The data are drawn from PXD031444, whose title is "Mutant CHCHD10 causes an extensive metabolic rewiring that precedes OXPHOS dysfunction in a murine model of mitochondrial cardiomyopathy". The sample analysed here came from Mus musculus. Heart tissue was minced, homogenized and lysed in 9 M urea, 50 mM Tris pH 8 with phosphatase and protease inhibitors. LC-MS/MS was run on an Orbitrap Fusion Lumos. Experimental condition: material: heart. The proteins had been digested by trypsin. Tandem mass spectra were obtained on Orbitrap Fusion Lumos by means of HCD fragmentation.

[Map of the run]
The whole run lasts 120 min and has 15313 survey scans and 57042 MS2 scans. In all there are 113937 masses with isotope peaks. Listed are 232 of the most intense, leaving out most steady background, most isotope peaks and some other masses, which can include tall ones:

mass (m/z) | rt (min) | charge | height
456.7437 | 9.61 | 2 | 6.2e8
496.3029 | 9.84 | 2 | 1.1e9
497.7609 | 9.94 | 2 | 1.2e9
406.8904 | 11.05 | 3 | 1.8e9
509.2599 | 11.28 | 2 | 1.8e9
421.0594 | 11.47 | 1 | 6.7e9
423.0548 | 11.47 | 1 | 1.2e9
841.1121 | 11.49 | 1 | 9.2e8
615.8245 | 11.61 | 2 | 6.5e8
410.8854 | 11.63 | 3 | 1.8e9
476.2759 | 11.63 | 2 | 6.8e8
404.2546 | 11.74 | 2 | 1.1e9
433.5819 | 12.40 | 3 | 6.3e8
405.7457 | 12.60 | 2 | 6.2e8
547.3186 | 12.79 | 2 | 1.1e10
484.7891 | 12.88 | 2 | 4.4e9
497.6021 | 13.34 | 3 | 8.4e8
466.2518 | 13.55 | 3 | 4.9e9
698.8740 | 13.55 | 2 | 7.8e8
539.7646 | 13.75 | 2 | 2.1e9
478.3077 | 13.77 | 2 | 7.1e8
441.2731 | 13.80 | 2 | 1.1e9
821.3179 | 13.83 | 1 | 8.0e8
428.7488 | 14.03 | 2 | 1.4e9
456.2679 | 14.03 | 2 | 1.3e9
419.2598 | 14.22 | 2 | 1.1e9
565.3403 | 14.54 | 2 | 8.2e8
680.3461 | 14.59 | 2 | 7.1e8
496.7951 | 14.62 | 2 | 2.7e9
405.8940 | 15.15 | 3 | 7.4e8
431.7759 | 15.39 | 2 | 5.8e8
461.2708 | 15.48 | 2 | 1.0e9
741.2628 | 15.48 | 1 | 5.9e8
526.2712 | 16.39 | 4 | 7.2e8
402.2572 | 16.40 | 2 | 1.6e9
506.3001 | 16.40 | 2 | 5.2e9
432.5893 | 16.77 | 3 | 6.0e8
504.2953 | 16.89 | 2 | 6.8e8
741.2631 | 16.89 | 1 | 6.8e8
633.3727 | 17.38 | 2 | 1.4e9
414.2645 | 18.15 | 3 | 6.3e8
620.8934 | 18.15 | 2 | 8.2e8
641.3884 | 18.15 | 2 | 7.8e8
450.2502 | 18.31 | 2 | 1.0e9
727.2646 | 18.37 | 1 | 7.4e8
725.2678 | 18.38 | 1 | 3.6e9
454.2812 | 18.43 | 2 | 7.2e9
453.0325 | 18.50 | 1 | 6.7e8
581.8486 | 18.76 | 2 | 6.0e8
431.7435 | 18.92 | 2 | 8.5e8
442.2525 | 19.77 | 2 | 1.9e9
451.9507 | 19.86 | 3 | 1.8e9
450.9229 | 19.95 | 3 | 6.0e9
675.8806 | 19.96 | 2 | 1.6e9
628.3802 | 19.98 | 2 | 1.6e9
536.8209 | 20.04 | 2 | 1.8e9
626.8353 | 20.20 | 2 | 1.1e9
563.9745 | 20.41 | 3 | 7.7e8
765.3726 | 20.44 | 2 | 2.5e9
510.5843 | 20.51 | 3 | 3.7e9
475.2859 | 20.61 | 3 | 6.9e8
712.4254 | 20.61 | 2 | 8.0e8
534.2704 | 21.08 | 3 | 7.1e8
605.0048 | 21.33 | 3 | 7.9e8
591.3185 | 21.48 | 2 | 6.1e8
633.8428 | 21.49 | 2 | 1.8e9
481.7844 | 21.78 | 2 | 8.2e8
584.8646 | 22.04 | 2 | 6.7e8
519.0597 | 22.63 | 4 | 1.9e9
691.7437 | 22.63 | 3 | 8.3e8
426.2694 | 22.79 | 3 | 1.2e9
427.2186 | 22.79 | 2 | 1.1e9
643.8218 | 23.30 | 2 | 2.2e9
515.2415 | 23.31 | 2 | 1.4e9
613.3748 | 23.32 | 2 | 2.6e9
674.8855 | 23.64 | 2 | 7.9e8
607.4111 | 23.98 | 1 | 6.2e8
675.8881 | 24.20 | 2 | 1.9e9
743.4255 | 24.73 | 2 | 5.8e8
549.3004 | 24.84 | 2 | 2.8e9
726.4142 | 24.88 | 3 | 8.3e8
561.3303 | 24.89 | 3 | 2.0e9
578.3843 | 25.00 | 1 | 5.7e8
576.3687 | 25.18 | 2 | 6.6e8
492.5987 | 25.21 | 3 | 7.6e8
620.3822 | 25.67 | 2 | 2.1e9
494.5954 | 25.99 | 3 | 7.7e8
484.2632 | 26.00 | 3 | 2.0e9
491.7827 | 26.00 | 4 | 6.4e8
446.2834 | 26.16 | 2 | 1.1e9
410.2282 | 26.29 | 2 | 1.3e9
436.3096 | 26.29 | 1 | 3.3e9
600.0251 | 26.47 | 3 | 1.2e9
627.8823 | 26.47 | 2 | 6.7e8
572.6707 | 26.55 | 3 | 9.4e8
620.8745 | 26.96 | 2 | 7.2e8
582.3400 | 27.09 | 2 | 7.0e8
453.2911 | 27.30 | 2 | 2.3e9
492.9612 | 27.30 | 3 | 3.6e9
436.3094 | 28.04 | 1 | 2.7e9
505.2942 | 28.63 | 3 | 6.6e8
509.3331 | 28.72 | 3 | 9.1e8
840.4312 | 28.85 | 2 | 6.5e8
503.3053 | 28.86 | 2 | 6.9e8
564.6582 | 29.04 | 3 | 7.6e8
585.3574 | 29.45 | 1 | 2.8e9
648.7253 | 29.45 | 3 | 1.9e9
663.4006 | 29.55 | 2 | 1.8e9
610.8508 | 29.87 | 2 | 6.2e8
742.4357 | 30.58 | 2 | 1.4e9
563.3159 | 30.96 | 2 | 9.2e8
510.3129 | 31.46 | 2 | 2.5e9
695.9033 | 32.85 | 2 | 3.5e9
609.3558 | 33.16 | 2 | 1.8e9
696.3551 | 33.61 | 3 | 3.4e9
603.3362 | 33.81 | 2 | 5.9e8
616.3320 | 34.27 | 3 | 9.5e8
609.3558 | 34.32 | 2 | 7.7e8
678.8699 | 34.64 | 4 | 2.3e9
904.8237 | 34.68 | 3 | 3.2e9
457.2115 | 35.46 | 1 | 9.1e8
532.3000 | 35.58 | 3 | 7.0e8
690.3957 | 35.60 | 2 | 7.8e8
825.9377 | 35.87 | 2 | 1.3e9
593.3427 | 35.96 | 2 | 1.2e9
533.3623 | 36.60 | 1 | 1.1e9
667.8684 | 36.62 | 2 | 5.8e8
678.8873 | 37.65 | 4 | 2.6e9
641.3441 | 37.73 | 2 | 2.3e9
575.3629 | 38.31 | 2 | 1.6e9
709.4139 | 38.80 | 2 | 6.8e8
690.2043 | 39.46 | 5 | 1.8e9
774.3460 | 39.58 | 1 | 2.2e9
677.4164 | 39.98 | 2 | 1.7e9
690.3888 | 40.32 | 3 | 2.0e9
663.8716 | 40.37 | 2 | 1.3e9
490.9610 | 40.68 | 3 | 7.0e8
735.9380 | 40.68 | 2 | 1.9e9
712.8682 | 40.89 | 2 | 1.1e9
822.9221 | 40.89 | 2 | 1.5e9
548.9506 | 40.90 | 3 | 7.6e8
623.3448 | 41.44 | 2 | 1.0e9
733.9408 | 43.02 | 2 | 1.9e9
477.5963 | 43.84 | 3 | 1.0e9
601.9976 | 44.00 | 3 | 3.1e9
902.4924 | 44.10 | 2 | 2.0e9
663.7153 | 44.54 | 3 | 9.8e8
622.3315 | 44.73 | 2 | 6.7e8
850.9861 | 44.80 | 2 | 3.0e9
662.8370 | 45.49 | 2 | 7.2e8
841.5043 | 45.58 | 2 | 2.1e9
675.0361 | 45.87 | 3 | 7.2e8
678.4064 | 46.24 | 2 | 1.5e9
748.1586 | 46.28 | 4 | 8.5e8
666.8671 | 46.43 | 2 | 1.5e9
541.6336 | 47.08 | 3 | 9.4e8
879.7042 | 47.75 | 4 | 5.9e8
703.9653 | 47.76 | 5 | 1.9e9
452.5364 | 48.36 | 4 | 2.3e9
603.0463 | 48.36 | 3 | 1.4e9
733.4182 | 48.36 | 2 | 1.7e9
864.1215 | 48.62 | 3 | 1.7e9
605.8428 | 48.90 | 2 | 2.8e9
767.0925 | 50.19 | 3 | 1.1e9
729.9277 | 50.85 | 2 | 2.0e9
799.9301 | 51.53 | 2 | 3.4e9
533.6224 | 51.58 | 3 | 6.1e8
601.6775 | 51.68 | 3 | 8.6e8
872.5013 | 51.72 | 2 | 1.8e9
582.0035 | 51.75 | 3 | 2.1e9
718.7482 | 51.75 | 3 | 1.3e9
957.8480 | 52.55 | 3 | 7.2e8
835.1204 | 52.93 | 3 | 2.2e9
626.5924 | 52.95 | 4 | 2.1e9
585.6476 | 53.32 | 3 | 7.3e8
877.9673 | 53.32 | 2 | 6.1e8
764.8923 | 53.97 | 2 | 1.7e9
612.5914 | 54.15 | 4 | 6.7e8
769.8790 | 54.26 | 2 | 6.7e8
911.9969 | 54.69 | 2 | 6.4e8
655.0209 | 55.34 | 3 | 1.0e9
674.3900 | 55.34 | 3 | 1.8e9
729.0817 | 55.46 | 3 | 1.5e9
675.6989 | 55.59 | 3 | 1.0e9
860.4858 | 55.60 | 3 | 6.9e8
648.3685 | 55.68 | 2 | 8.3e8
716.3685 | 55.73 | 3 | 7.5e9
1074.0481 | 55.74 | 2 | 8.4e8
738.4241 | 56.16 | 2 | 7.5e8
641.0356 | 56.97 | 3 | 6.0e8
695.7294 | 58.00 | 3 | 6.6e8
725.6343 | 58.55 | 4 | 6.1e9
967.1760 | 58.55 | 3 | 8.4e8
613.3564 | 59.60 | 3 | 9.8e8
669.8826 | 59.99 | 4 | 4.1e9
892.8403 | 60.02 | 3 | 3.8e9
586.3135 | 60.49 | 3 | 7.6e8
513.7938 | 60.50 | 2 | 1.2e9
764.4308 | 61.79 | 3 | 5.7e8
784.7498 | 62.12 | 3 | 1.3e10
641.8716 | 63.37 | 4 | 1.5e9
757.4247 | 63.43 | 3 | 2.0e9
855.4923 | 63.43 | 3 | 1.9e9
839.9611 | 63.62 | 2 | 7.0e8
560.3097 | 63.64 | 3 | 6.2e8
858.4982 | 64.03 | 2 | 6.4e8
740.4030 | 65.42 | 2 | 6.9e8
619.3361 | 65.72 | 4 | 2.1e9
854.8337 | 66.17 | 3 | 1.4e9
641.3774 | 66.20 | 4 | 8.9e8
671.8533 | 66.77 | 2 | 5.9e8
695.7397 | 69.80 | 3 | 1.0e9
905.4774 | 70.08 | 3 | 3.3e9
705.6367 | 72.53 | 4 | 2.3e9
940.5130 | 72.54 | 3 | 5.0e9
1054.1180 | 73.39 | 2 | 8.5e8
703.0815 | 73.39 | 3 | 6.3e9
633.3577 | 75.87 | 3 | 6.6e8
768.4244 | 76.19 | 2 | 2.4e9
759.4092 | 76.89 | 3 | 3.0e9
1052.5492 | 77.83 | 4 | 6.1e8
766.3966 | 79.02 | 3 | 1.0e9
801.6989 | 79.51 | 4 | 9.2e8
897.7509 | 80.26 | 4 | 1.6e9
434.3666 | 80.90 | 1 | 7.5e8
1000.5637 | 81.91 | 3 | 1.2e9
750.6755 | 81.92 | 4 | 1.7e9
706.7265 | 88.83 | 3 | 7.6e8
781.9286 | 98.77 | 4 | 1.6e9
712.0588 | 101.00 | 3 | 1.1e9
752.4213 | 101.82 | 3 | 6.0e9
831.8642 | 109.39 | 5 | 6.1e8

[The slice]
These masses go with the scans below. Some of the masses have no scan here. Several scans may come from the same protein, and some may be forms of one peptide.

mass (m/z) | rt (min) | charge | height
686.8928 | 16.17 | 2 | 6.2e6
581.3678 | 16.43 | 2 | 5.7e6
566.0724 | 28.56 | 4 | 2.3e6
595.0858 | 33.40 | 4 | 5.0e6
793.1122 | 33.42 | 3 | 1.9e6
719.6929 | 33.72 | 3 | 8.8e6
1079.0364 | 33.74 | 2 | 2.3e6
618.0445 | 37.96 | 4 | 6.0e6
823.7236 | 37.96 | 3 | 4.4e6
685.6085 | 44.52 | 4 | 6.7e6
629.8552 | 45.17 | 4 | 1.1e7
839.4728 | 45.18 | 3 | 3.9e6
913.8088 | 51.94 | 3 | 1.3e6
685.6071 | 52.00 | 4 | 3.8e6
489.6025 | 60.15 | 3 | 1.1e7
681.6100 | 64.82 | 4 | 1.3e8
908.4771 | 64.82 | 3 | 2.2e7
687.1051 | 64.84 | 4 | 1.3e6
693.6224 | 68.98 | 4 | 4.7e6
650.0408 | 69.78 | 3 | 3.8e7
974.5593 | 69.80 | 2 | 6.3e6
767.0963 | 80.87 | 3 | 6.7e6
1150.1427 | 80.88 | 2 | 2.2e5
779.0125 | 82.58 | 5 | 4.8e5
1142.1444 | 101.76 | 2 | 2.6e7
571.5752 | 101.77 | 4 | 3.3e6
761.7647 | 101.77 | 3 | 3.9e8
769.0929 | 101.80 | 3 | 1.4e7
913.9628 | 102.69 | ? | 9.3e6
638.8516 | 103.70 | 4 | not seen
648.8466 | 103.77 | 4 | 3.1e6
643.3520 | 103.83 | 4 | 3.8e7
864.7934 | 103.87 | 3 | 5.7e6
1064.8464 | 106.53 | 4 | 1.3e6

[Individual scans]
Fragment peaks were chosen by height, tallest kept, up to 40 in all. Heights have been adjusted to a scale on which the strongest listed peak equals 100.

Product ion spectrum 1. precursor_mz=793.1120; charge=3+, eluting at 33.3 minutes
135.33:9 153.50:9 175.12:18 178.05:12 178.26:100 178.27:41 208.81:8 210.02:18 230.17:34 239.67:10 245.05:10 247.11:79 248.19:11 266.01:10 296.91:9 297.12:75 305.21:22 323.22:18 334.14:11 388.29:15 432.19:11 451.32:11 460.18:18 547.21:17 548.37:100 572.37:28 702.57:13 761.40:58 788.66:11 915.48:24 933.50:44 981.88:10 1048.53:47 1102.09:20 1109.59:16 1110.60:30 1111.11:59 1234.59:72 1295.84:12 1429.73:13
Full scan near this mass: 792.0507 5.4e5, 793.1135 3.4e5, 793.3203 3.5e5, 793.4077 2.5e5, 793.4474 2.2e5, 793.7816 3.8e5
Proposed sequence: [+304.2071]-LRDEDDADYK[+304.2071]PK[+304.2071]
Confidence in the match: very likely, 90%
Marked peaks: 305.21 tag ion, 451.32 y1+, 548.37 y2+, 572.37 y4++, 915.48 b10++, 933.50 b5+, 1048.53 b6+, 1234.59 b8+

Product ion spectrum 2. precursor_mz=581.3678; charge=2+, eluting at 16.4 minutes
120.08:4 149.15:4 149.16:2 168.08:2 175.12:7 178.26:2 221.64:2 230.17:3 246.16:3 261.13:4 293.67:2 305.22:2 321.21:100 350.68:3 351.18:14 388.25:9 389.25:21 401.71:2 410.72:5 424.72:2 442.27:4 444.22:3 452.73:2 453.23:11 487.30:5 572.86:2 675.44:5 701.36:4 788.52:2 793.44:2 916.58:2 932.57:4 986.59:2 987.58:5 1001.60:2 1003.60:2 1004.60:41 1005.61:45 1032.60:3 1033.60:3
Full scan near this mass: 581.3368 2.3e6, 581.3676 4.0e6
Proposed sequence: IK[+304.2071]ELQAR
Confidence in the match: long shot, 30%
Close rivals: LK[+304.2071]ELQAR - long shot, 30%
Marked peaks, assuming the first: 175.12 y1+, 246.16 y2+, 305.22 tag ion, 487.30 y4+, 572.86 parent-NH3++, 675.44 b3+, 788.52 b4+, 916.58 b5+

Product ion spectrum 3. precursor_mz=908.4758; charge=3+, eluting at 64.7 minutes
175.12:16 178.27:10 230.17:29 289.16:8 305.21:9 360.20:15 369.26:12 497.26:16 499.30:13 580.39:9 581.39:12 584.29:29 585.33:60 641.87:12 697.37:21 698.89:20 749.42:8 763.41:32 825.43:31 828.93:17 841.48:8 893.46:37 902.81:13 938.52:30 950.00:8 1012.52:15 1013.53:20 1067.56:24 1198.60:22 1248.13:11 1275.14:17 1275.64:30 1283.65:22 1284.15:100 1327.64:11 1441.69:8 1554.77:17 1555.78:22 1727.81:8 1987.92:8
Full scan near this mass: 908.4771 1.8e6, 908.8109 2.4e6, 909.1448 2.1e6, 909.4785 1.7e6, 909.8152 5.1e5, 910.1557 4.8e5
Proposed sequence: [+304.2071]-K[+304.2071]MEGDLNEMEIQLSHANR
Confidence in the match: near certain, 99%
Marked peaks: 175.12 y1+, 289.16 y2+, 305.21 tag ion, 360.20 y3+, 369.26 b1++, 497.26 y4+, 499.30 b3++, 584.29 y5+, 585.33 b5++, 641.87 b6++, 697.37 y6+, 698.89 b7++, 763.41 b8++, 825.43 y7+, 828.93 b9++, 893.46 b10++, 902.81 parent-NH3+++, 938.52 y8+, 950.00 b11++, 1067.56 y9+, 1198.60 y10+, 1327.64 y11+, 1441.69 y12+, 1554.77 y13+, 1555.78 y13+ M+1

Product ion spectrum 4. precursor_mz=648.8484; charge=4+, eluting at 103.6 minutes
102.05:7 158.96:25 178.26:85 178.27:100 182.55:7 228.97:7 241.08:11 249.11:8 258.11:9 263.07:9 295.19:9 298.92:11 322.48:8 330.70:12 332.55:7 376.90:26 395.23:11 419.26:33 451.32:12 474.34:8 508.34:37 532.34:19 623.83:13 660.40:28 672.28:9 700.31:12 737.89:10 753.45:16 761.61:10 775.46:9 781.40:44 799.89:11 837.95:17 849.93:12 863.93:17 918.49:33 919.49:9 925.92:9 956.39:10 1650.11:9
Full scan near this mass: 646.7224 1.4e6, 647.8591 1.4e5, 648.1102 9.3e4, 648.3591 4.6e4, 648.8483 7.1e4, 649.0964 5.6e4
Proposed sequence: [+304.2071]-NLQEEISDLTEQLGSTGK[+304.2071] with a sodium ion in place of a proton (+21.982 Da); the site is not settled
Confidence in the match: very likely, 90%
Marked peaks: 102.05 imm E, 419.26 b1+, 451.32 y1+, 508.34 y2+, 532.34 b2+, 623.83 y9++, 660.40 b3+, 737.89 y11++, 753.45 y5+, 781.40 y12++, 837.95 y13++, 918.49 b5+

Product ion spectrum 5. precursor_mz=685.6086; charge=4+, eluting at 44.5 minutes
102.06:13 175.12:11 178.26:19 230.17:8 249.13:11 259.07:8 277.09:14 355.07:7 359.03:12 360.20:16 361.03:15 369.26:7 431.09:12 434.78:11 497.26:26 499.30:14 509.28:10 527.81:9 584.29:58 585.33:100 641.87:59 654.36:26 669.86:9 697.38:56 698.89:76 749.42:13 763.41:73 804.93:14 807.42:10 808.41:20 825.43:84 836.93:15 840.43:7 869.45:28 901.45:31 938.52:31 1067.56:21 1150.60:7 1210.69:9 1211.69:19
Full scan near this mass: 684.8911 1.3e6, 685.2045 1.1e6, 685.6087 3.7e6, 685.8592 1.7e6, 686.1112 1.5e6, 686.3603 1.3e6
Against scan 3, this peptide measures about 16.00 Da heavier. The peaks in common include that scan's y1+, y3+, y4+, y5+, y6+, y7+, y8+ and y9+. Shifted by that mass, divided by the ion's charge: scan 3's b9++ to 836.93, b10++ to 901.45.
Proposed sequence: [+304.2071]-K[+304.2071]MEGDLNEM[+15.9949]EIQLSHANR
Confidence in the match: near certain, 99%
Marked peaks: 102.06 imm E, 175.12 y1+, 249.13 y4++, 259.07 int EM[+15.9949]-H2O, 277.09 int EM[+15.9949], 360.20 y3+, 369.26 b1++, 434.78 b2++, 497.26 y4+, 499.30 b3++, 527.81 b4++, 584.29 y5+, 585.33 b5++, 641.87 b6++, 697.38 y6+, 698.89 b7++, 763.41 b8++, 807.42 y7-H2O+, 808.41 y7-NH3+, 825.43 y7+, 836.93 b9++, 901.45 b10++, 938.52 y8+, 1067.56 y9+, 1150.60 y10-CH4SO+

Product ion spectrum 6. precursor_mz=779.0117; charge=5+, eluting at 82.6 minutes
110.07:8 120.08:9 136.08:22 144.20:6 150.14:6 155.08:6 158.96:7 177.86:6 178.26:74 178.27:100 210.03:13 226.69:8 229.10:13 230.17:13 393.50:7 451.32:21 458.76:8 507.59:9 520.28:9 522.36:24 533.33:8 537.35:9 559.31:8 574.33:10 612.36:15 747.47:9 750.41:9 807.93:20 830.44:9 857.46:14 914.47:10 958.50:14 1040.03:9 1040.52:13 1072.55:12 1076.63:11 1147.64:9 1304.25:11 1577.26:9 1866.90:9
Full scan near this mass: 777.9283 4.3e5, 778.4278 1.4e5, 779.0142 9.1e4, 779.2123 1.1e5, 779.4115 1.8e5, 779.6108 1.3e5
Proposed sequence: [+304.2071]-VEHINLHPELDGQEYVVEFDFPGK[+304.2071]DSIR
Confidence in the match: very likely, 90%
Marked peaks: 110.07 imm H, 120.08 imm F, 136.08 imm Y, 533.33 b2+, 574.33 b7++, 612.36 y8++, 807.93 y11++, 857.46 y12++, 958.50 b14++, 1040.03 b15++, 1076.63 y7+, 1147.64 b7+

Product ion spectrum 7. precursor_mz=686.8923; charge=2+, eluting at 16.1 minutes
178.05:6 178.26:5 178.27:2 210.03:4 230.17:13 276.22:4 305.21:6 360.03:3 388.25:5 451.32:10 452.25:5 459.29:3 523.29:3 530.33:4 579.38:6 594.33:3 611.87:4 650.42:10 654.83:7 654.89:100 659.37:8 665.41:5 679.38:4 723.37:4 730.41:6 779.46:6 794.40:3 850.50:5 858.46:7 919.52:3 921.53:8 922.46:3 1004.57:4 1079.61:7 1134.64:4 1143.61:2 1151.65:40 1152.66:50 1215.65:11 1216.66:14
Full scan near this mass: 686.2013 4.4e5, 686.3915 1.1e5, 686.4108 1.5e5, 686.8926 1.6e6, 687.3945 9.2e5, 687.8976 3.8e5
Proposed sequence: [+304.2071]-M[+15.9949]AAEAQK[+304.2071]
Confidence in the match: near certain, 99%
Marked peaks: 305.21 tag ion, 451.32 y1+, 452.25 b1+, 459.29 b2-CH4SO+, 523.29 b2+, 530.33 b3-CH4SO+, 579.38 y2+, 594.33 b3+, 650.42 y3+, 654.89 parent-CH4SO++, 659.37 b4-CH4SO+, 723.37 b4+, 730.41 b5-CH4SO+, 779.46 y4+, 794.40 b5+, 850.50 y5+, 858.46 b6-CH4SO+, 921.53 y6+, 922.46 b6+

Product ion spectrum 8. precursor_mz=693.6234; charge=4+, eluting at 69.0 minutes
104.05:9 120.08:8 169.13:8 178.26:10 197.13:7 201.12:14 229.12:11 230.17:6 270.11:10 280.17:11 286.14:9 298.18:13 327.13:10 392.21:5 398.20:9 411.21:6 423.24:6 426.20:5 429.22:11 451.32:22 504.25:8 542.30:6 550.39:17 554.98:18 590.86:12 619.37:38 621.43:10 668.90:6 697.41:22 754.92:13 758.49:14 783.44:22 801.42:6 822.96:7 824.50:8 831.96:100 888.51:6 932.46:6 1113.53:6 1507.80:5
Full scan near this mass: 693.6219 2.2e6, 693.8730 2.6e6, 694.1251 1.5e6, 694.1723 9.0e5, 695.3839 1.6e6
Proposed sequence: not identified

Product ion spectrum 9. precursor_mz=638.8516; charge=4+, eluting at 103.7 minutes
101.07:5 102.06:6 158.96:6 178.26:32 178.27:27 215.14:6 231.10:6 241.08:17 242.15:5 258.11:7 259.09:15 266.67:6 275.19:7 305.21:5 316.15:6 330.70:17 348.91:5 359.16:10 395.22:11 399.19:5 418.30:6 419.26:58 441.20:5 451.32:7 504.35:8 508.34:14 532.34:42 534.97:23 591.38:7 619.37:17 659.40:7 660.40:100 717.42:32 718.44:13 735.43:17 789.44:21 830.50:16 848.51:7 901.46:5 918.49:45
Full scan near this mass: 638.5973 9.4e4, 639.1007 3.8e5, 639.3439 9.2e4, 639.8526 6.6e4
Relative to scan 4, this peptide measures about 39.99 Da lighter. Shared peaks include that scan's b1+, b2+, b3+, b5+, y1+ and y2+.
Proposed sequence: [+304.2071]-NLQEEISDLTEQLGST[-18.0106]GK[+304.2071]
Confidence in the match: likely, 75%
Close rivals: [+304.2071]-NLQEEISDLTEQLGS[-18.0106]TGK[+304.2071] - long shot, 15%
Marked peaks, assuming the first: 101.07 imm Q, 102.06 imm E, 215.14 int LT, 231.10 int TE, 241.08 int EE-H2O, 242.15 int LQ, 258.11 int QE, 259.09 int EE, 305.21 tag ion, 316.15 int ISD, 330.70 y4-H2O++, 359.16 int TEQ, 419.26 b1+, 451.32 y1+, 504.35 a2+, 508.34 y2+, 532.34 b2+, 591.38 y3+, 660.40 b3+, 717.42 y5-H2O+, 735.43 y5+, 789.44 b4+, 830.50 y6-H2O+, 848.51 y6+, 901.46 b5-NH3+, 918.49 b5+

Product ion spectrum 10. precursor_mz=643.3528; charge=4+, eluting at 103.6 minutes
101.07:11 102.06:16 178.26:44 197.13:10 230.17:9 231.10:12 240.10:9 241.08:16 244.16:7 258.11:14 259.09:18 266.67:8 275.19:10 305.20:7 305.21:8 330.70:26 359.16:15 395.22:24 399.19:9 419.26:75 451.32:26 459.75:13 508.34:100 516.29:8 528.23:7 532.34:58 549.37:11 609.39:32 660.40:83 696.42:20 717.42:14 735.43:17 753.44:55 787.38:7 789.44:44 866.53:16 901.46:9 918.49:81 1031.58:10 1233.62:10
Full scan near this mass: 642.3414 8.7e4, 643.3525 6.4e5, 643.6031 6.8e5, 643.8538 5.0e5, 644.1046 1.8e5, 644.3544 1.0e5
Compared with scan 4, this peptide measures about 21.98 Da lighter. Shared peaks include scan 4's b1+, b2+, b3+, b5+, y1+, y2+ and y5+.
Proposed sequence: [+304.2071]-NLQEEISDLTEQLGSTGK[+304.2071]
Confidence in the match: near certain, 99%
Marked peaks: 101.07 imm Q, 102.06 imm E, 231.10 int TE, 240.10 int QE-H2O, 241.08 int EE-H2O, 258.11 int QE, 259.09 int EE, 305.20 y3++, 305.21 tag ion, 359.16 int TEQ, 419.26 b1+, 451.32 y1+, 508.34 y2+, 532.34 b2+, 609.39 y3+, 660.40 b3+, 696.42 y4+, 735.43 y5-H2O+, 753.44 y5+, 789.44 b4+, 866.53 y6+, 901.46 b5-NH3+, 918.49 b5+, 1031.58 b6+, 1233.62 b8+

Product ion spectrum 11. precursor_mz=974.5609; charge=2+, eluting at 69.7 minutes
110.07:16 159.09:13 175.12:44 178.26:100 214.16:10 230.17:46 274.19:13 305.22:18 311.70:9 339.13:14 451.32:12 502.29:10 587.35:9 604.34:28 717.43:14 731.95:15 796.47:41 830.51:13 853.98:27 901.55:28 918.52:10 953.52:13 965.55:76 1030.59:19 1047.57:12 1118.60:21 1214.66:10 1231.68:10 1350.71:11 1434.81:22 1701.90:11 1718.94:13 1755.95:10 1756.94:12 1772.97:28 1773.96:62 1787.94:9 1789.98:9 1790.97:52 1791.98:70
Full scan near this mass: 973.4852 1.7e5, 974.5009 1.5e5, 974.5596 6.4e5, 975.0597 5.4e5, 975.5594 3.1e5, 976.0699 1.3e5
Proposed sequence: QLDEK[+304.2071]EALISQLTR
Confidence in the match: near certain, 99%
Marked peaks: 175.12 y1+, 214.16 a2+, 305.22 tag ion, 604.34 y5+, 717.43 y6+, 731.95 y10++, 796.47 y11++, 830.51 y7+, 853.98 y12++, 901.55 y8+, 918.52 b5+, 965.55 parent-H2O++, 1030.59 y9+, 1047.57 b6+, 1118.60 b7+, 1214.66 b8-NH3+, 1231.68 b8+

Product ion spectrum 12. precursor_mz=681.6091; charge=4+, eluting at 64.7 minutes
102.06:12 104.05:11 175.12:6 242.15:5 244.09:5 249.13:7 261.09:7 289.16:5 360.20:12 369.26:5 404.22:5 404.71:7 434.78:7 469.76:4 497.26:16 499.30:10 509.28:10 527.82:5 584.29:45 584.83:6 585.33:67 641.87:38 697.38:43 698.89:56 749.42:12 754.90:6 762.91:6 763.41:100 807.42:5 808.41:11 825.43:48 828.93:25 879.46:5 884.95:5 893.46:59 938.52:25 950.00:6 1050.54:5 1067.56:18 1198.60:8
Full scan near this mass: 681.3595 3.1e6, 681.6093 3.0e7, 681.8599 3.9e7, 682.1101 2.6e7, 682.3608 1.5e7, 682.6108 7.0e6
The same neutral mass as scan 3, at another charge and at about the same time. Recurring here: scan 3's y3+, y4+, y5+, y6+, y7+, y8+, y9+ and y10+.
Proposed sequence: [+304.2071]-K[+304.2071]MEGDLNEMEIQLSHANR
Confidence in the match: near certain, 99%
Marked peaks: 102.06 imm E, 104.05 imm M, 175.12 y1+, 242.15 int IQ, 244.09 int NE, 249.13 y4++, 261.09 int ME, 289.16 y2+, 360.20 y3+, 369.26 b1++, 404.22 y7-H2O++, 404.71 y7-NH3++, 434.78 b2++, 469.76 y8++, 497.26 y4+, 499.30 b3++, 527.82 b4++, 584.29 y5+, 585.33 b5++, 641.87 b6++, 697.38 y6+, 698.89 b7++, 754.90 b8-NH3++, 763.41 b8++, 807.42 y7-H2O+, 808.41 y7-NH3+, 825.43 y7+, 828.93 b9++, 884.95 b10-NH3++, 893.46 b10++, 938.52 y8+, 950.00 b11++, 1050.54 y9-NH3+, 1067.56 y9+, 1198.60 y10+

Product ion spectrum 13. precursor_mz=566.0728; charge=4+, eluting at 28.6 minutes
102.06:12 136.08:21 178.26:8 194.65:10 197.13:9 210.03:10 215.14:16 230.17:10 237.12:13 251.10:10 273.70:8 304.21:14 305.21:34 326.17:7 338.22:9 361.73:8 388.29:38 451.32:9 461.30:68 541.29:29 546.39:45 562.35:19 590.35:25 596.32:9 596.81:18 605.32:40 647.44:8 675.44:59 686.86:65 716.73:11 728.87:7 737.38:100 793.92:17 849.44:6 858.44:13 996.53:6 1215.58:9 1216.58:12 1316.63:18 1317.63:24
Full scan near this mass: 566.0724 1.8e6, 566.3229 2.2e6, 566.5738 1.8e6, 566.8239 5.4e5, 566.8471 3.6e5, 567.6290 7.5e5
Proposed sequence: IK[+304.2071]ELTYQTEEDRK[+304.2071]
Confidence in the match: near certain, 99%
Marked peaks: 102.06 imm E, 136.08 imm Y, 197.13 int LT-H2O, 215.14 int LT, 273.70 b2++, 304.21 y2++, 305.21 tag ion, 338.22 b3++, 361.73 y3++, 451.32 y1+, 541.29 y6++, 546.39 b2+, 562.35 int K[+304.2071]E, 596.32 y7-H2O++, 596.81 y7-NH3++, 605.32 y7++, 647.44 a3+, 675.44 b3+, 686.86 y8++, 716.73 y12+++, 728.87 y9-NH3++, 737.38 y9++, 793.92 y10++, 849.44 y11-H2O++, 858.44 y11++

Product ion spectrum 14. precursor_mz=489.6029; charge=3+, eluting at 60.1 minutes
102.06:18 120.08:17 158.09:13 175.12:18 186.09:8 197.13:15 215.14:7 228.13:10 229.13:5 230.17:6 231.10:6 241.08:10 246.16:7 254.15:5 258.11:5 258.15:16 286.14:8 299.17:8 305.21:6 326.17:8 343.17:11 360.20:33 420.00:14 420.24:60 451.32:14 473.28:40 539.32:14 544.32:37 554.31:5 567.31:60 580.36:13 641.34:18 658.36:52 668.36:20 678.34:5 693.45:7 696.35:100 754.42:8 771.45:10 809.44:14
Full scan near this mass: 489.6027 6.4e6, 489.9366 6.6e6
Proposed sequence: [+304.2071]-DFELNALNAR
Confidence in the match: near certain, 99%
Marked peaks: 102.06 imm E, 120.08 imm F, 158.09 y1-NH3+, 175.12 y1+, 186.09 int NA, 228.13 int LN, 229.13 y2-NH3+, 246.16 y2+, 299.17 int LNA, 305.21 tag ion, 343.17 y3-NH3+, 360.20 y3+, 420.24 b1+, 473.28 y4+, 539.32 a2+, 544.32 y5+, 567.31 b2+, 641.34 y6-NH3+, 658.36 y6+, 668.36 a3+, 678.34 b3-H2O+, 696.35 b3+, 754.42 y7-NH3+, 771.45 y7+, 809.44 b4+

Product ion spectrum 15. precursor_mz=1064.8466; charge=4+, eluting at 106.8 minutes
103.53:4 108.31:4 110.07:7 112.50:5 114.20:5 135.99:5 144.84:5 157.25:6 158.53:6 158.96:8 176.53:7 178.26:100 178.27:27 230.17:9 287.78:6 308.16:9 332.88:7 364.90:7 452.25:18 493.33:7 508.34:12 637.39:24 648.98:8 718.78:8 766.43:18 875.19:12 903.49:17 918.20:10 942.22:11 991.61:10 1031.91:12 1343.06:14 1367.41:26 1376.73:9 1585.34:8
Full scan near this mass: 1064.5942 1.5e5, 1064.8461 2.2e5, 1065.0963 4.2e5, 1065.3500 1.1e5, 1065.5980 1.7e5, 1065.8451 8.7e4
Proposed sequence: [+304.2071]-K[+304.2071]QLEAEK[+304.2071]LELQSALEEAEASLEHEEGK[+304.2071] isolated at M+1
Confidence in the match: very likely, 90%
Marked peaks: 110.07 imm H, 452.25 y5++, 508.34 y2+, 637.39 y3+, 766.43 y4+, 875.19 b15+++, 903.49 y5+, 918.20 b16+++, 991.61 b9++

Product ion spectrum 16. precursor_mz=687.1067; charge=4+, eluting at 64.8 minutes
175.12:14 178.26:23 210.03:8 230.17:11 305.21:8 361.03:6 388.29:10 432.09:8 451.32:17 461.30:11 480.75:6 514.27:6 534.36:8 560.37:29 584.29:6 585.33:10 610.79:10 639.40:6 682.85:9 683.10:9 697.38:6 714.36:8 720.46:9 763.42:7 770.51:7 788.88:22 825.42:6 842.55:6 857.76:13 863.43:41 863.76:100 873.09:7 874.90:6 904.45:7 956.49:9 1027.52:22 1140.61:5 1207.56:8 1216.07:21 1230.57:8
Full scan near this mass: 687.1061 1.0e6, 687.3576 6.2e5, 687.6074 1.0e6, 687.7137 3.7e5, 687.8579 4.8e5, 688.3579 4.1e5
Proposed sequence: no confident match

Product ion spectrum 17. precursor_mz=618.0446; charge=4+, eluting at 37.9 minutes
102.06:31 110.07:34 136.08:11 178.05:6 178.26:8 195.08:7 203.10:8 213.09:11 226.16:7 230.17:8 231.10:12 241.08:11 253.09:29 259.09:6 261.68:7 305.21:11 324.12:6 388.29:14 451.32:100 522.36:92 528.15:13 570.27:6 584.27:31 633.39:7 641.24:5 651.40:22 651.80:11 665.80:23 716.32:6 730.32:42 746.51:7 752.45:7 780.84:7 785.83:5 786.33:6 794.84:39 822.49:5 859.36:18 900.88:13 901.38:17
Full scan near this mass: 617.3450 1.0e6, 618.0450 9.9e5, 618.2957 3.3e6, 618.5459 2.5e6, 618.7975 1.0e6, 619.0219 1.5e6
Proposed sequence: HDC[+57.0215]DLLREQYEEETEAK[+304.2071]
Confidence in the match: near certain, 99%
Marked peaks: 102.06 imm E, 110.07 imm H, 136.08 imm Y, 203.10 int ET-CO, 213.09 int ET-H2O, 226.16 y1++, 231.10 int ET, 241.08 int EE-H2O, 253.09 b2+, 259.09 int EE, 261.68 y2++, 305.21 tag ion, 451.32 y1+, 522.36 y2+, 528.15 b4+, 584.27 b9++, 633.39 y3-H2O+, 641.24 b5+, 651.40 y3+, 665.80 b10++, 730.32 b11++, 752.45 y4+, 785.83 b12-H2O++, 786.33 b12-NH3++, 794.84 b12++, 859.36 b13++, 900.88 b14-H2O++, 901.38 b14-H2O++ M+1

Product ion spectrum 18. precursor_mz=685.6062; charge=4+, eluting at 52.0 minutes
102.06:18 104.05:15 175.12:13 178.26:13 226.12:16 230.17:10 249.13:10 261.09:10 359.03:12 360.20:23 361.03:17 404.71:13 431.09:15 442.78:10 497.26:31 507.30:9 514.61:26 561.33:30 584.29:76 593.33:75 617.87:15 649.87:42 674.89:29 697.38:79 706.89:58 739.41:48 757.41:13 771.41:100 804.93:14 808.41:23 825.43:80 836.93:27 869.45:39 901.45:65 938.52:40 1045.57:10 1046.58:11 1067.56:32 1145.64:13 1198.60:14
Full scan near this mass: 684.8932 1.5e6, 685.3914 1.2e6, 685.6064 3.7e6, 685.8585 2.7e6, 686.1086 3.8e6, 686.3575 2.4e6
Same precursor as scan 5, but 8 min later. A modification may sit on another residue here, which would move the fragments between the two sites. The peaks in common include that scan's y3+, y4+, y4++, y5+, y6+, y7+, y8+ and y9+.
Proposed sequence: [+304.2071]-K[+304.2071]M[+15.9949]EGDLNEMEIQLSHANR
Confidence in the match: near certain, 99%
Marked peaks: 102.06 imm E, 104.05 imm M, 175.12 y1+, 249.13 y4++, 261.09 int EM, 360.20 y3+, 404.71 y7-NH3++, 442.78 b2++, 497.26 y4+, 507.30 b3++, 584.29 y5+, 593.33 b5++, 649.87 b6++, 697.38 y6+, 706.89 b7++, 771.41 b8++, 808.41 y7-NH3+, 825.43 y7+, 836.93 b9++, 901.45 b10++, 938.52 y8+, 1067.56 y9+, 1198.60 y10+

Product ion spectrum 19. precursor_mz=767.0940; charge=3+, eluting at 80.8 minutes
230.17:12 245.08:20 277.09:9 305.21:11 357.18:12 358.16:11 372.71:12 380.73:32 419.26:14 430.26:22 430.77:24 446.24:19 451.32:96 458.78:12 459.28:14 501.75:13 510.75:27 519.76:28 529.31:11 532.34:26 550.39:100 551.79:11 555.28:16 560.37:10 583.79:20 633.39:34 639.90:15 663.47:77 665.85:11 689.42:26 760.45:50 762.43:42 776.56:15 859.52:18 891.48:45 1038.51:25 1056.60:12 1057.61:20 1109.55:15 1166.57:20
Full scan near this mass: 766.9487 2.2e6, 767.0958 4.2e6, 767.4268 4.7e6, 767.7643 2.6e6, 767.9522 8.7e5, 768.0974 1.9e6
Proposed sequence: [+304.2071]-NLTEEM[+15.9949]AGLDEIIVK[+304.2071]
Confidence in the match: near certain, 99%
Marked peaks: 245.08 int DE, 277.09 int EM[+15.9949], 305.21 tag ion, 357.18 int AGLD, 358.16 int LDE, 419.26 b1+, 451.32 y1+, 532.34 b2+, 550.39 y2+, 633.39 b3+, 663.47 y3+, 762.43 b4+, 776.56 y4+, 891.48 b5+, 1038.51 b6+, 1109.55 b7+, 1166.57 b8+

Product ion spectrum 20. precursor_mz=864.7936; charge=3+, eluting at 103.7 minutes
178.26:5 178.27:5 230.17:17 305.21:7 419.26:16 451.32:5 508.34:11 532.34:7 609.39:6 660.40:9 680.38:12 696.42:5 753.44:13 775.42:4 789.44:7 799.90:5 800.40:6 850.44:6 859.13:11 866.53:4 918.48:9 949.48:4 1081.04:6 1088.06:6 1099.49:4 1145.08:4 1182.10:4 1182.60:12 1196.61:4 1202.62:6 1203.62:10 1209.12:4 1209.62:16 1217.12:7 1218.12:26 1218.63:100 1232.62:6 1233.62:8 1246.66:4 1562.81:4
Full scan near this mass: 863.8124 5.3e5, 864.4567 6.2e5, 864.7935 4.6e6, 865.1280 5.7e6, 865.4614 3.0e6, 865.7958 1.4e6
The same neutral mass as scan 4, in a different charge state and at about the same time. The peaks in common include that scan's b1+, b2+, b3+, b5+, y1+, y2+ and y5+.
Proposed sequence: [+304.2071]-NLQEEISDLTEQLGSTGK[+304.2071] plus a sodium ion in place of a proton (+21.982 Da), site not determined
Confidence in the match: very likely, 90%
Marked peaks: 305.21 tag ion, 419.26 b1+, 451.32 y1+, 508.34 y2+, 532.34 b2+, 609.39 y3+, 660.40 b3+, 680.38 y10++, 696.42 y4+, 753.44 y5+, 789.44 b4+, 859.13 parent-NH3+++, 866.53 y6+, 918.48 b5+, 1233.62 b8+, 1246.66 y9+

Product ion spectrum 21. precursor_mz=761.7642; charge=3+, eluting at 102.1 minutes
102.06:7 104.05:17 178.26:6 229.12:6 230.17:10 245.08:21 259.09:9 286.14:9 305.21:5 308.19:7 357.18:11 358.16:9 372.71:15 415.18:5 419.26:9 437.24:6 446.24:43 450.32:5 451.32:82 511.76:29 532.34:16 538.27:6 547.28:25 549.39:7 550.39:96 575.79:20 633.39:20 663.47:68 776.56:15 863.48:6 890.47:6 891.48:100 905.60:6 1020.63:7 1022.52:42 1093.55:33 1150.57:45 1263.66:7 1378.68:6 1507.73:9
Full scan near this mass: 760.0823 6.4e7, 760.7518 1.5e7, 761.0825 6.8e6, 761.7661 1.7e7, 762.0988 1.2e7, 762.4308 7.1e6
Compared with scan 19, the neutral mass is about 15.99 Da lighter. Recurring here: scan 19's b1+, b2+, b3+, b5+, y1+, y2+, y3+ and y4+. Moved by the same mass: scan 19's b6+ to 1022.52, b7+ to 1093.55, b8+ to 1150.57.
Proposed sequence: [+304.2071]-NLTEEMAGLDEIIVK[+304.2071]
Confidence in the match: near certain, 99%
Marked peaks: 102.06 imm E, 104.05 imm M, 229.12 int LD, 245.08 int DE, 259.09 int EE, 286.14 int GLD, 305.21 tag ion, 357.18 int AGLD, 358.16 int LDE, 415.18 int GLDE, 419.26 b1+, 451.32 y1+, 532.34 b2+, 550.39 y2+, 633.39 b3+, 663.47 y3+, 776.56 y4+, 863.48 a5+, 891.48 b5+, 905.60 y5+, 1020.63 y6+, 1022.52 b6+, 1093.55 b7+, 1150.57 b8+, 1263.66 b9+, 1378.68 b10+, 1507.73 b11+

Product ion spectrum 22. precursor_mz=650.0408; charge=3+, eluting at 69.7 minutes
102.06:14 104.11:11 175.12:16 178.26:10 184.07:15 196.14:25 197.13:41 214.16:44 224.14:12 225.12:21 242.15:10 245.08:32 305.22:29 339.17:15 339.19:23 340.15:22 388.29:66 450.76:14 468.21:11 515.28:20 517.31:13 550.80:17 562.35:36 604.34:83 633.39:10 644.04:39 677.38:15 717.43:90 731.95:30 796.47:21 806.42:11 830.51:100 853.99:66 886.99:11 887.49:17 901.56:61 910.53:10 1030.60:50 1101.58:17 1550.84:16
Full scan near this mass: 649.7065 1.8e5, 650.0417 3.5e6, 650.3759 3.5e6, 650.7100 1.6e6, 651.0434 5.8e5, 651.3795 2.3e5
Same neutral mass as scan 11, at another charge and at about the same time. Shared peaks include scan 11's y1+, y5+, y6+, y7+, y9+, y10++, y11++ and y12++.
Proposed sequence: QLDEK[+304.2071]EALISQLTR
Confidence in the match: near certain, 99%
Marked peaks: 102.06 imm E, 175.12 y1+, 214.16 a2+, 224.14 b2-H2O+, 225.12 b2-NH3+, 242.15 b2+, 245.08 int DE, 305.22 tag ion, 339.17 b3-H2O+, 340.15 b3-NH3+, 450.76 b5-H2O++, 468.21 b4-H2O+, 515.28 b6-H2O++, 517.31 y4+, 550.80 b7-H2O++, 562.35 int EK[+304.2071], 604.34 y5+, 633.39 int K[+304.2071]EA, 644.04 parent-H2O+++, 677.38 int DEK[+304.2071], 717.43 y6+, 731.95 y10++, 796.47 y11++, 806.42 int DEK[+304.2071]E, 830.51 y7+, 853.99 y12++, 910.53 y13++, 1030.60 y9+, 1101.58 b7-NH3+

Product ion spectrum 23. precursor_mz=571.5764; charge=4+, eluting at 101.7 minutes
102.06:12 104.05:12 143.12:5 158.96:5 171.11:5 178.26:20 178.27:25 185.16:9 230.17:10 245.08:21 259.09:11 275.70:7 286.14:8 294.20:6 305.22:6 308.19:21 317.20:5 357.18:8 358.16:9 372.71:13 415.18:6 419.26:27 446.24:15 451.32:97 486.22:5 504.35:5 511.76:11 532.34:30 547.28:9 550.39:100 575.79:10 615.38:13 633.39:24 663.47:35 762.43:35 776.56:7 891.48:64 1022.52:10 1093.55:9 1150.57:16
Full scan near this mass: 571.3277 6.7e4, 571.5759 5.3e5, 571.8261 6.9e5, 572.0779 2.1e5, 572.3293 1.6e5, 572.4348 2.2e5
The same neutral mass as scan 21, in a different charge state and at about the same time. Shared peaks include that scan's b5+, b6+, b7+, b8+, y1+, y2+, y3+ and y4+.
Proposed sequence: [+304.2071]-NLTEEMAGLDEIIVK[+304.2071]
Confidence in the match: near certain, 99%
Marked peaks: 102.06 imm E, 104.05 imm M, 143.12 int GL-CO, 171.11 int GL, 245.08 int DE, 259.09 int EE, 275.70 y2++, 286.14 int GLD, 305.22 tag ion, 357.18 int AGLD, 358.16 int LDE, 415.18 int GLDE, 419.26 b1+, 451.32 y1+, 504.35 a2+, 532.34 b2+, 550.39 y2+, 615.38 b3-H2O+, 633.39 b3+, 663.47 y3+, 762.43 b4+, 776.56 y4+, 891.48 b5+, 1022.52 b6+, 1093.55 b7+, 1150.57 b8+

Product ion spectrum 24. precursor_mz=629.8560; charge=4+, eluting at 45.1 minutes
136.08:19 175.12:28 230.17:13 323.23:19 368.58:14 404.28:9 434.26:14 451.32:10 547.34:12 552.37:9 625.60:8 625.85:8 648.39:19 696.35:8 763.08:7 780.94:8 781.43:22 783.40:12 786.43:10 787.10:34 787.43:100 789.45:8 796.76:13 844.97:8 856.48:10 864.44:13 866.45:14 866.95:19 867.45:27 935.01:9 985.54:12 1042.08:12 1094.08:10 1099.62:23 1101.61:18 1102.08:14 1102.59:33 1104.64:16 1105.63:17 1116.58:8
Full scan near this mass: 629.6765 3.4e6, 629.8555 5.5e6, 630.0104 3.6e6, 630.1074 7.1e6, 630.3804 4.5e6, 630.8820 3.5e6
Proposed sequence: [+304.2071]-ELTYQTEEDRK[+304.2071]NILR
Confidence in the match: toss-up, 45%
Close rivals: [+304.2071]-ELTYQTEEDRK[+304.2071]NLLR - toss-up, 45%
Marked peaks, assuming the first: 136.08 imm Y, 175.12 y1+, 368.58 y6+++, 434.26 b1+, 547.34 b2+, 552.37 y6++, 625.60 parent-NH3++++, 625.85 parent-NH3++++ M+1, 648.39 b3+, 780.94 y10-NH3++, 781.43 b14+++, 789.45 y10++, 844.97 y11-NH3++, 935.01 y12++, 985.54 y13++, 1042.08 y14++

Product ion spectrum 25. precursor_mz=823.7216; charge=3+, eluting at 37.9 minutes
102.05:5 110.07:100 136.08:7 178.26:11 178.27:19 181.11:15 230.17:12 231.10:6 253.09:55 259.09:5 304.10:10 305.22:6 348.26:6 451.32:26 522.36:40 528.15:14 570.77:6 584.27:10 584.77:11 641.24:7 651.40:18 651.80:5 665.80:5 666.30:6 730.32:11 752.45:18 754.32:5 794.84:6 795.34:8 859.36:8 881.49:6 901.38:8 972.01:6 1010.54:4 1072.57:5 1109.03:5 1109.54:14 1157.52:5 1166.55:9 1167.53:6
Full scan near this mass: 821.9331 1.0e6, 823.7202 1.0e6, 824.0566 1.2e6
Same neutral mass as scan 17, at another charge and at about the same time. The peaks in common include scan 17's b10++, b11++, b12++, b13++, y1+, y2+, y3+ and y4+.
Proposed sequence: HDC[+57.0215]DLLREQYEEETEAK[+304.2071]
Confidence in the match: near certain, 99%
Marked peaks: 102.05 imm E, 110.07 imm H, 136.08 imm Y, 231.10 int ET, 253.09 b2+, 259.09 int EE, 305.22 tag ion, 451.32 y1+, 522.36 y2+, 528.15 b4+, 584.27 b9++, 584.77 b9++ M+1, 641.24 b5+, 651.40 y3+, 665.80 b10++, 666.30 b10++ M+1, 730.32 b11++, 752.45 y4+, 754.32 b6+, 794.84 b12++, 795.34 b12++ M+1, 859.36 b13++, 881.49 y5+, 901.38 b14-NH3++, 1010.54 y6+, 1109.03 y15++, 1166.55 y16++, 1167.53 b9+

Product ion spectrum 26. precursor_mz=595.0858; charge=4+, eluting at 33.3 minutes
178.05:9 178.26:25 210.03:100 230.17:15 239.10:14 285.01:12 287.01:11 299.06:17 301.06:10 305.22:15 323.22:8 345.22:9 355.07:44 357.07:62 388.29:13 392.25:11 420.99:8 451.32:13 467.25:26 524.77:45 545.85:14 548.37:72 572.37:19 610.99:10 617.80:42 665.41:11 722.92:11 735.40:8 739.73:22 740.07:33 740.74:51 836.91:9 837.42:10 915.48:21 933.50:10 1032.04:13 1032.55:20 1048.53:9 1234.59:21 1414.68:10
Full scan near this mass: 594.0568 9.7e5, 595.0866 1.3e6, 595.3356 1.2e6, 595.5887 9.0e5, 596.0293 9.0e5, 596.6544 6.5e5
Same neutral mass as scan 1, in a different charge state and at about the same time. The peaks in common include scan 1's b5+, b6+, b8+, b10++, y1+, y2+ and y4++.
Proposed sequence: [+304.2071]-LRDEDDADYK[+304.2071]PK[+304.2071]
Confidence in the match: near certain, 99%
Marked peaks: 305.22 tag ion, 345.22 b3++, 451.32 y1+, 467.25 b5++, 524.77 b6++, 548.37 y2+, 572.37 y4++, 617.80 b8++, 665.41 y6++, 722.92 y7++, 915.48 b10++, 933.50 b5+, 1048.53 b6+, 1234.59 b8+

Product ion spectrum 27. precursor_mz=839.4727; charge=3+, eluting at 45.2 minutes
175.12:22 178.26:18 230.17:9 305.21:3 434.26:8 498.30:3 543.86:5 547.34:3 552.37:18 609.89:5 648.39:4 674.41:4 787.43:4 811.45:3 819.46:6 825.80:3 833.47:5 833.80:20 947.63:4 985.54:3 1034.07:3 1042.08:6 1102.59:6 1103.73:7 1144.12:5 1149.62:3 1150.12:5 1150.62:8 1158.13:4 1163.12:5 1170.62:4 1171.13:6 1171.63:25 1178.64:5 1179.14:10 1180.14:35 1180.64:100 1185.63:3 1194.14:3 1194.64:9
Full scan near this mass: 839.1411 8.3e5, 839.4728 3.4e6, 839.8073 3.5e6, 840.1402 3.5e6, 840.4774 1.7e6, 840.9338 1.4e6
Proposed sequence: [+304.2071]-ELTYQTEEDRK[+304.2071]NILR
Confidence in the match: toss-up, 50%
Close rivals: [+304.2071]-ELTYQTEEDRK[+304.2071]NLLR - toss-up, 50%
Marked peaks, assuming the first: 175.12 y1+, 305.21 tag ion, 434.26 b1+, 498.30 y4-NH3+, 543.86 y6-NH3++, 547.34 b2+, 552.37 y6++, 609.89 y7++, 648.39 b3+, 674.41 y8++, 811.45 b4+, 833.47 parent-H2O+++, 833.80 parent-NH3+++, 947.63 y5+, 985.54 y13++, 1042.08 y14++, 1103.73 y6+

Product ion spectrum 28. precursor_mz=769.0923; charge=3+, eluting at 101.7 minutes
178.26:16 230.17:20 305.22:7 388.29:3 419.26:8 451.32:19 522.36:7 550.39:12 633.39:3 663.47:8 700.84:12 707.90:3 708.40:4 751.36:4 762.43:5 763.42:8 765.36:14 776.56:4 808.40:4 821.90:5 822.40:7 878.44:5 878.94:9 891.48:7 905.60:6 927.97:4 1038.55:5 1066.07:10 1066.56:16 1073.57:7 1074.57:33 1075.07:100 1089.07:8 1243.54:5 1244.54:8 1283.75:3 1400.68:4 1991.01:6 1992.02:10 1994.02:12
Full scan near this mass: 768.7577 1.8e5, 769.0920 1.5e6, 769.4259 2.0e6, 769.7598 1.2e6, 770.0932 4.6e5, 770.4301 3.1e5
Compared with scan 23, the neutral mass is about 21.98 Da heavier. Recurring here: scan 23's b1+, b3+, b4+, b5+, y1+, y2+, y3+ and y4+.
Proposed sequence: [+304.2071]-NLTEEMAGLDEIIVK[+304.2071], carrying a sodium ion in place of a proton (+21.982 Da) at an undetermined site
Confidence in the match: very likely, 90%
Marked peaks: 305.22 tag ion, 419.26 b1+, 451.32 y1+, 550.39 y2+, 633.39 b3+, 663.47 y3+, 707.90 y10++, 708.40 y10++ M+1, 762.43 b4+, 763.42 parent-NH3+++, 776.56 y4+, 891.48 b5+, 905.60 y5+, 1283.75 y9+, 1400.68 b10+

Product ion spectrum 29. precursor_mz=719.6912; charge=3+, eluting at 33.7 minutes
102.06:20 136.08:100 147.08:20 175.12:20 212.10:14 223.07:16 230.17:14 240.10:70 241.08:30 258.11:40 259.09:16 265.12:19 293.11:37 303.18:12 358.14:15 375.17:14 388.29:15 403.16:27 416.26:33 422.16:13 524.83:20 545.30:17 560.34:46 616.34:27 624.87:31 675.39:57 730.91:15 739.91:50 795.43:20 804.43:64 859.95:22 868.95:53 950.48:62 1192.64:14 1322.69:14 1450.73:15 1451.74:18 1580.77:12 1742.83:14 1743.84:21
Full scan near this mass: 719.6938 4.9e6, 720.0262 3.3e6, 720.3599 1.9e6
Proposed sequence: EQYEEETEAK[+304.2071]AELQR
Confidence in the match: near certain, 99%
Marked peaks: 102.06 a1+, 136.08 imm Y, 175.12 y1+, 240.10 b2-H2O+, 241.08 b2-NH3+, 258.11 b2+, 259.09 int EE, 265.12 int YE-CO, 293.11 int YE, 303.18 y2+, 403.16 b3-H2O+, 416.26 y3+, 422.16 int YEE, 524.83 y6++, 545.30 y4+, 560.34 y7++, 616.34 y5+, 624.87 y8++, 675.39 y9++, 730.91 y10-H2O++, 739.91 y10++, 795.43 y11-H2O++, 804.43 y11++, 859.95 y12-H2O++, 868.95 y12++, 950.48 y13++

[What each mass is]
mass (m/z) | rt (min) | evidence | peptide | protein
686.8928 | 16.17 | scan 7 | [+304.2071]-M[+15.9949]AAEAQK[+304.2071] | Myh7
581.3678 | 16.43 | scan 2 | IK[+304.2071]ELQAR (only a guess) | Myh7 (or a close relative), if the peptide is right
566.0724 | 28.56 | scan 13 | IK[+304.2071]ELTYQTEEDRK[+304.2071] | Myh7
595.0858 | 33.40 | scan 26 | [+304.2071]-LRDEDDADYK[+304.2071]PK[+304.2071] | Top1
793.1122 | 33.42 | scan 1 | [+304.2071]-LRDEDDADYK[+304.2071]PK[+304.2071] | Top1
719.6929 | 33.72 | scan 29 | EQYEEETEAK[+304.2071]AELQR | Myh7
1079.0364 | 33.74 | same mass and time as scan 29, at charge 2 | EQYEEETEAK[+304.2071]AELQR | Myh7
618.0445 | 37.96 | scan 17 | HDC[+57.0215]DLLREQYEEETEAK[+304.2071] | Myh7
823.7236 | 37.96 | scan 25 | HDC[+57.0215]DLLREQYEEETEAK[+304.2071] | Myh7
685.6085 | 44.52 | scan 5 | [+304.2071]-K[+304.2071]MEGDLNEM[+15.9949]EIQLSHANR | Myh7
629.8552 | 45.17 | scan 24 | [+304.2071]-ELTYQTEEDRK[+304.2071]NILR (I or L uncertain) | Myh7 (or a close relative)
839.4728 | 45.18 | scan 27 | [+304.2071]-ELTYQTEEDRK[+304.2071]NILR (I or L uncertain) | Myh7 (or a close relative)
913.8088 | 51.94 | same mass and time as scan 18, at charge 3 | [+304.2071]-K[+304.2071]M[+15.9949]EGDLNEMEIQLSHANR | Myh7
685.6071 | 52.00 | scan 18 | [+304.2071]-K[+304.2071]M[+15.9949]EGDLNEMEIQLSHANR | Myh7
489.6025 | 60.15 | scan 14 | [+304.2071]-DFELNALNAR | Myh7
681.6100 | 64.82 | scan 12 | [+304.2071]-K[+304.2071]MEGDLNEMEIQLSHANR | Myh7
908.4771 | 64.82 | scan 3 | [+304.2071]-K[+304.2071]MEGDLNEMEIQLSHANR | Myh7
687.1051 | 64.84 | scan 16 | not assigned | -
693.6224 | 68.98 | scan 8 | not assigned | -
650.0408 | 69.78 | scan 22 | QLDEK[+304.2071]EALISQLTR | Myh7
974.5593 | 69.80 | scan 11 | QLDEK[+304.2071]EALISQLTR | Myh7
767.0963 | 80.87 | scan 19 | [+304.2071]-NLTEEM[+15.9949]AGLDEIIVK[+304.2071] | Myh7
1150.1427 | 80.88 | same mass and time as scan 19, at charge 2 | [+304.2071]-NLTEEM[+15.9949]AGLDEIIVK[+304.2071] | Myh7
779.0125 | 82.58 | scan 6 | [+304.2071]-VEHINLHPELDGQEYVVEFDFPGK[+304.2071]DSIR | Top1
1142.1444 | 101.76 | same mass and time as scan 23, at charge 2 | [+304.2071]-NLTEEMAGLDEIIVK[+304.2071] | Myh7
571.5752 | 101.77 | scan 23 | [+304.2071]-NLTEEMAGLDEIIVK[+304.2071] | Myh7
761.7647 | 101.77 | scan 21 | [+304.2071]-NLTEEMAGLDEIIVK[+304.2071] | Myh7
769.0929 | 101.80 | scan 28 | [+304.2071]-NLTEEMAGLDEIIVK[+304.2071] with a sodium ion in place of a proton (+21.982 Da) (unlocalised) | Myh7
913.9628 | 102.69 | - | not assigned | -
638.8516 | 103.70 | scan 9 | [+304.2071]-NLQEEISDLTEQLGST[-18.0106]GK[+304.2071] (site uncertain) | Myh7
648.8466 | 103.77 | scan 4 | [+304.2071]-NLQEEISDLTEQLGSTGK[+304.2071] + a sodium ion in place of a proton (+21.982 Da) (site open) | Myh7
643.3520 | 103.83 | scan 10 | [+304.2071]-NLQEEISDLTEQLGSTGK[+304.2071] | Myh7
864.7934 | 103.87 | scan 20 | [+304.2071]-NLQEEISDLTEQLGSTGK[+304.2071] plus a sodium ion in place of a proton (+21.982 Da), site not determined | Myh7
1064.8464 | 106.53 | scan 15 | [+304.2071]-K[+304.2071]QLEAEK[+304.2071]LELQSALEEAEASLEHEEGK[+304.2071] isolated at M+1 | Myh7

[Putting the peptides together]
- Scans 1, 6 and 26: 2 peptides of DNA topoisomerase 1 (Top1, Q04750). These scans cover residues 141-152 and 511-538 of its 767 residues.
- Scans 3, 4, 5, 7, 9, 10, 11, 12, 13, 14, 15, 17, 18, 19, 20, 21, 22, 23, 24, 25, 27, 28 and 29: 11 peptides of Myosin-7 (Myh7, Q91Z83). These scans cover residues 977-991, 1084-1093, 1290-1303, 1338-1359, 1504-1521, 1531-1557, 1617-1641 and 1847-1863 of its 1935 residues. 1 of the peptides could also come from a close relative. Scan 2 may belong here too.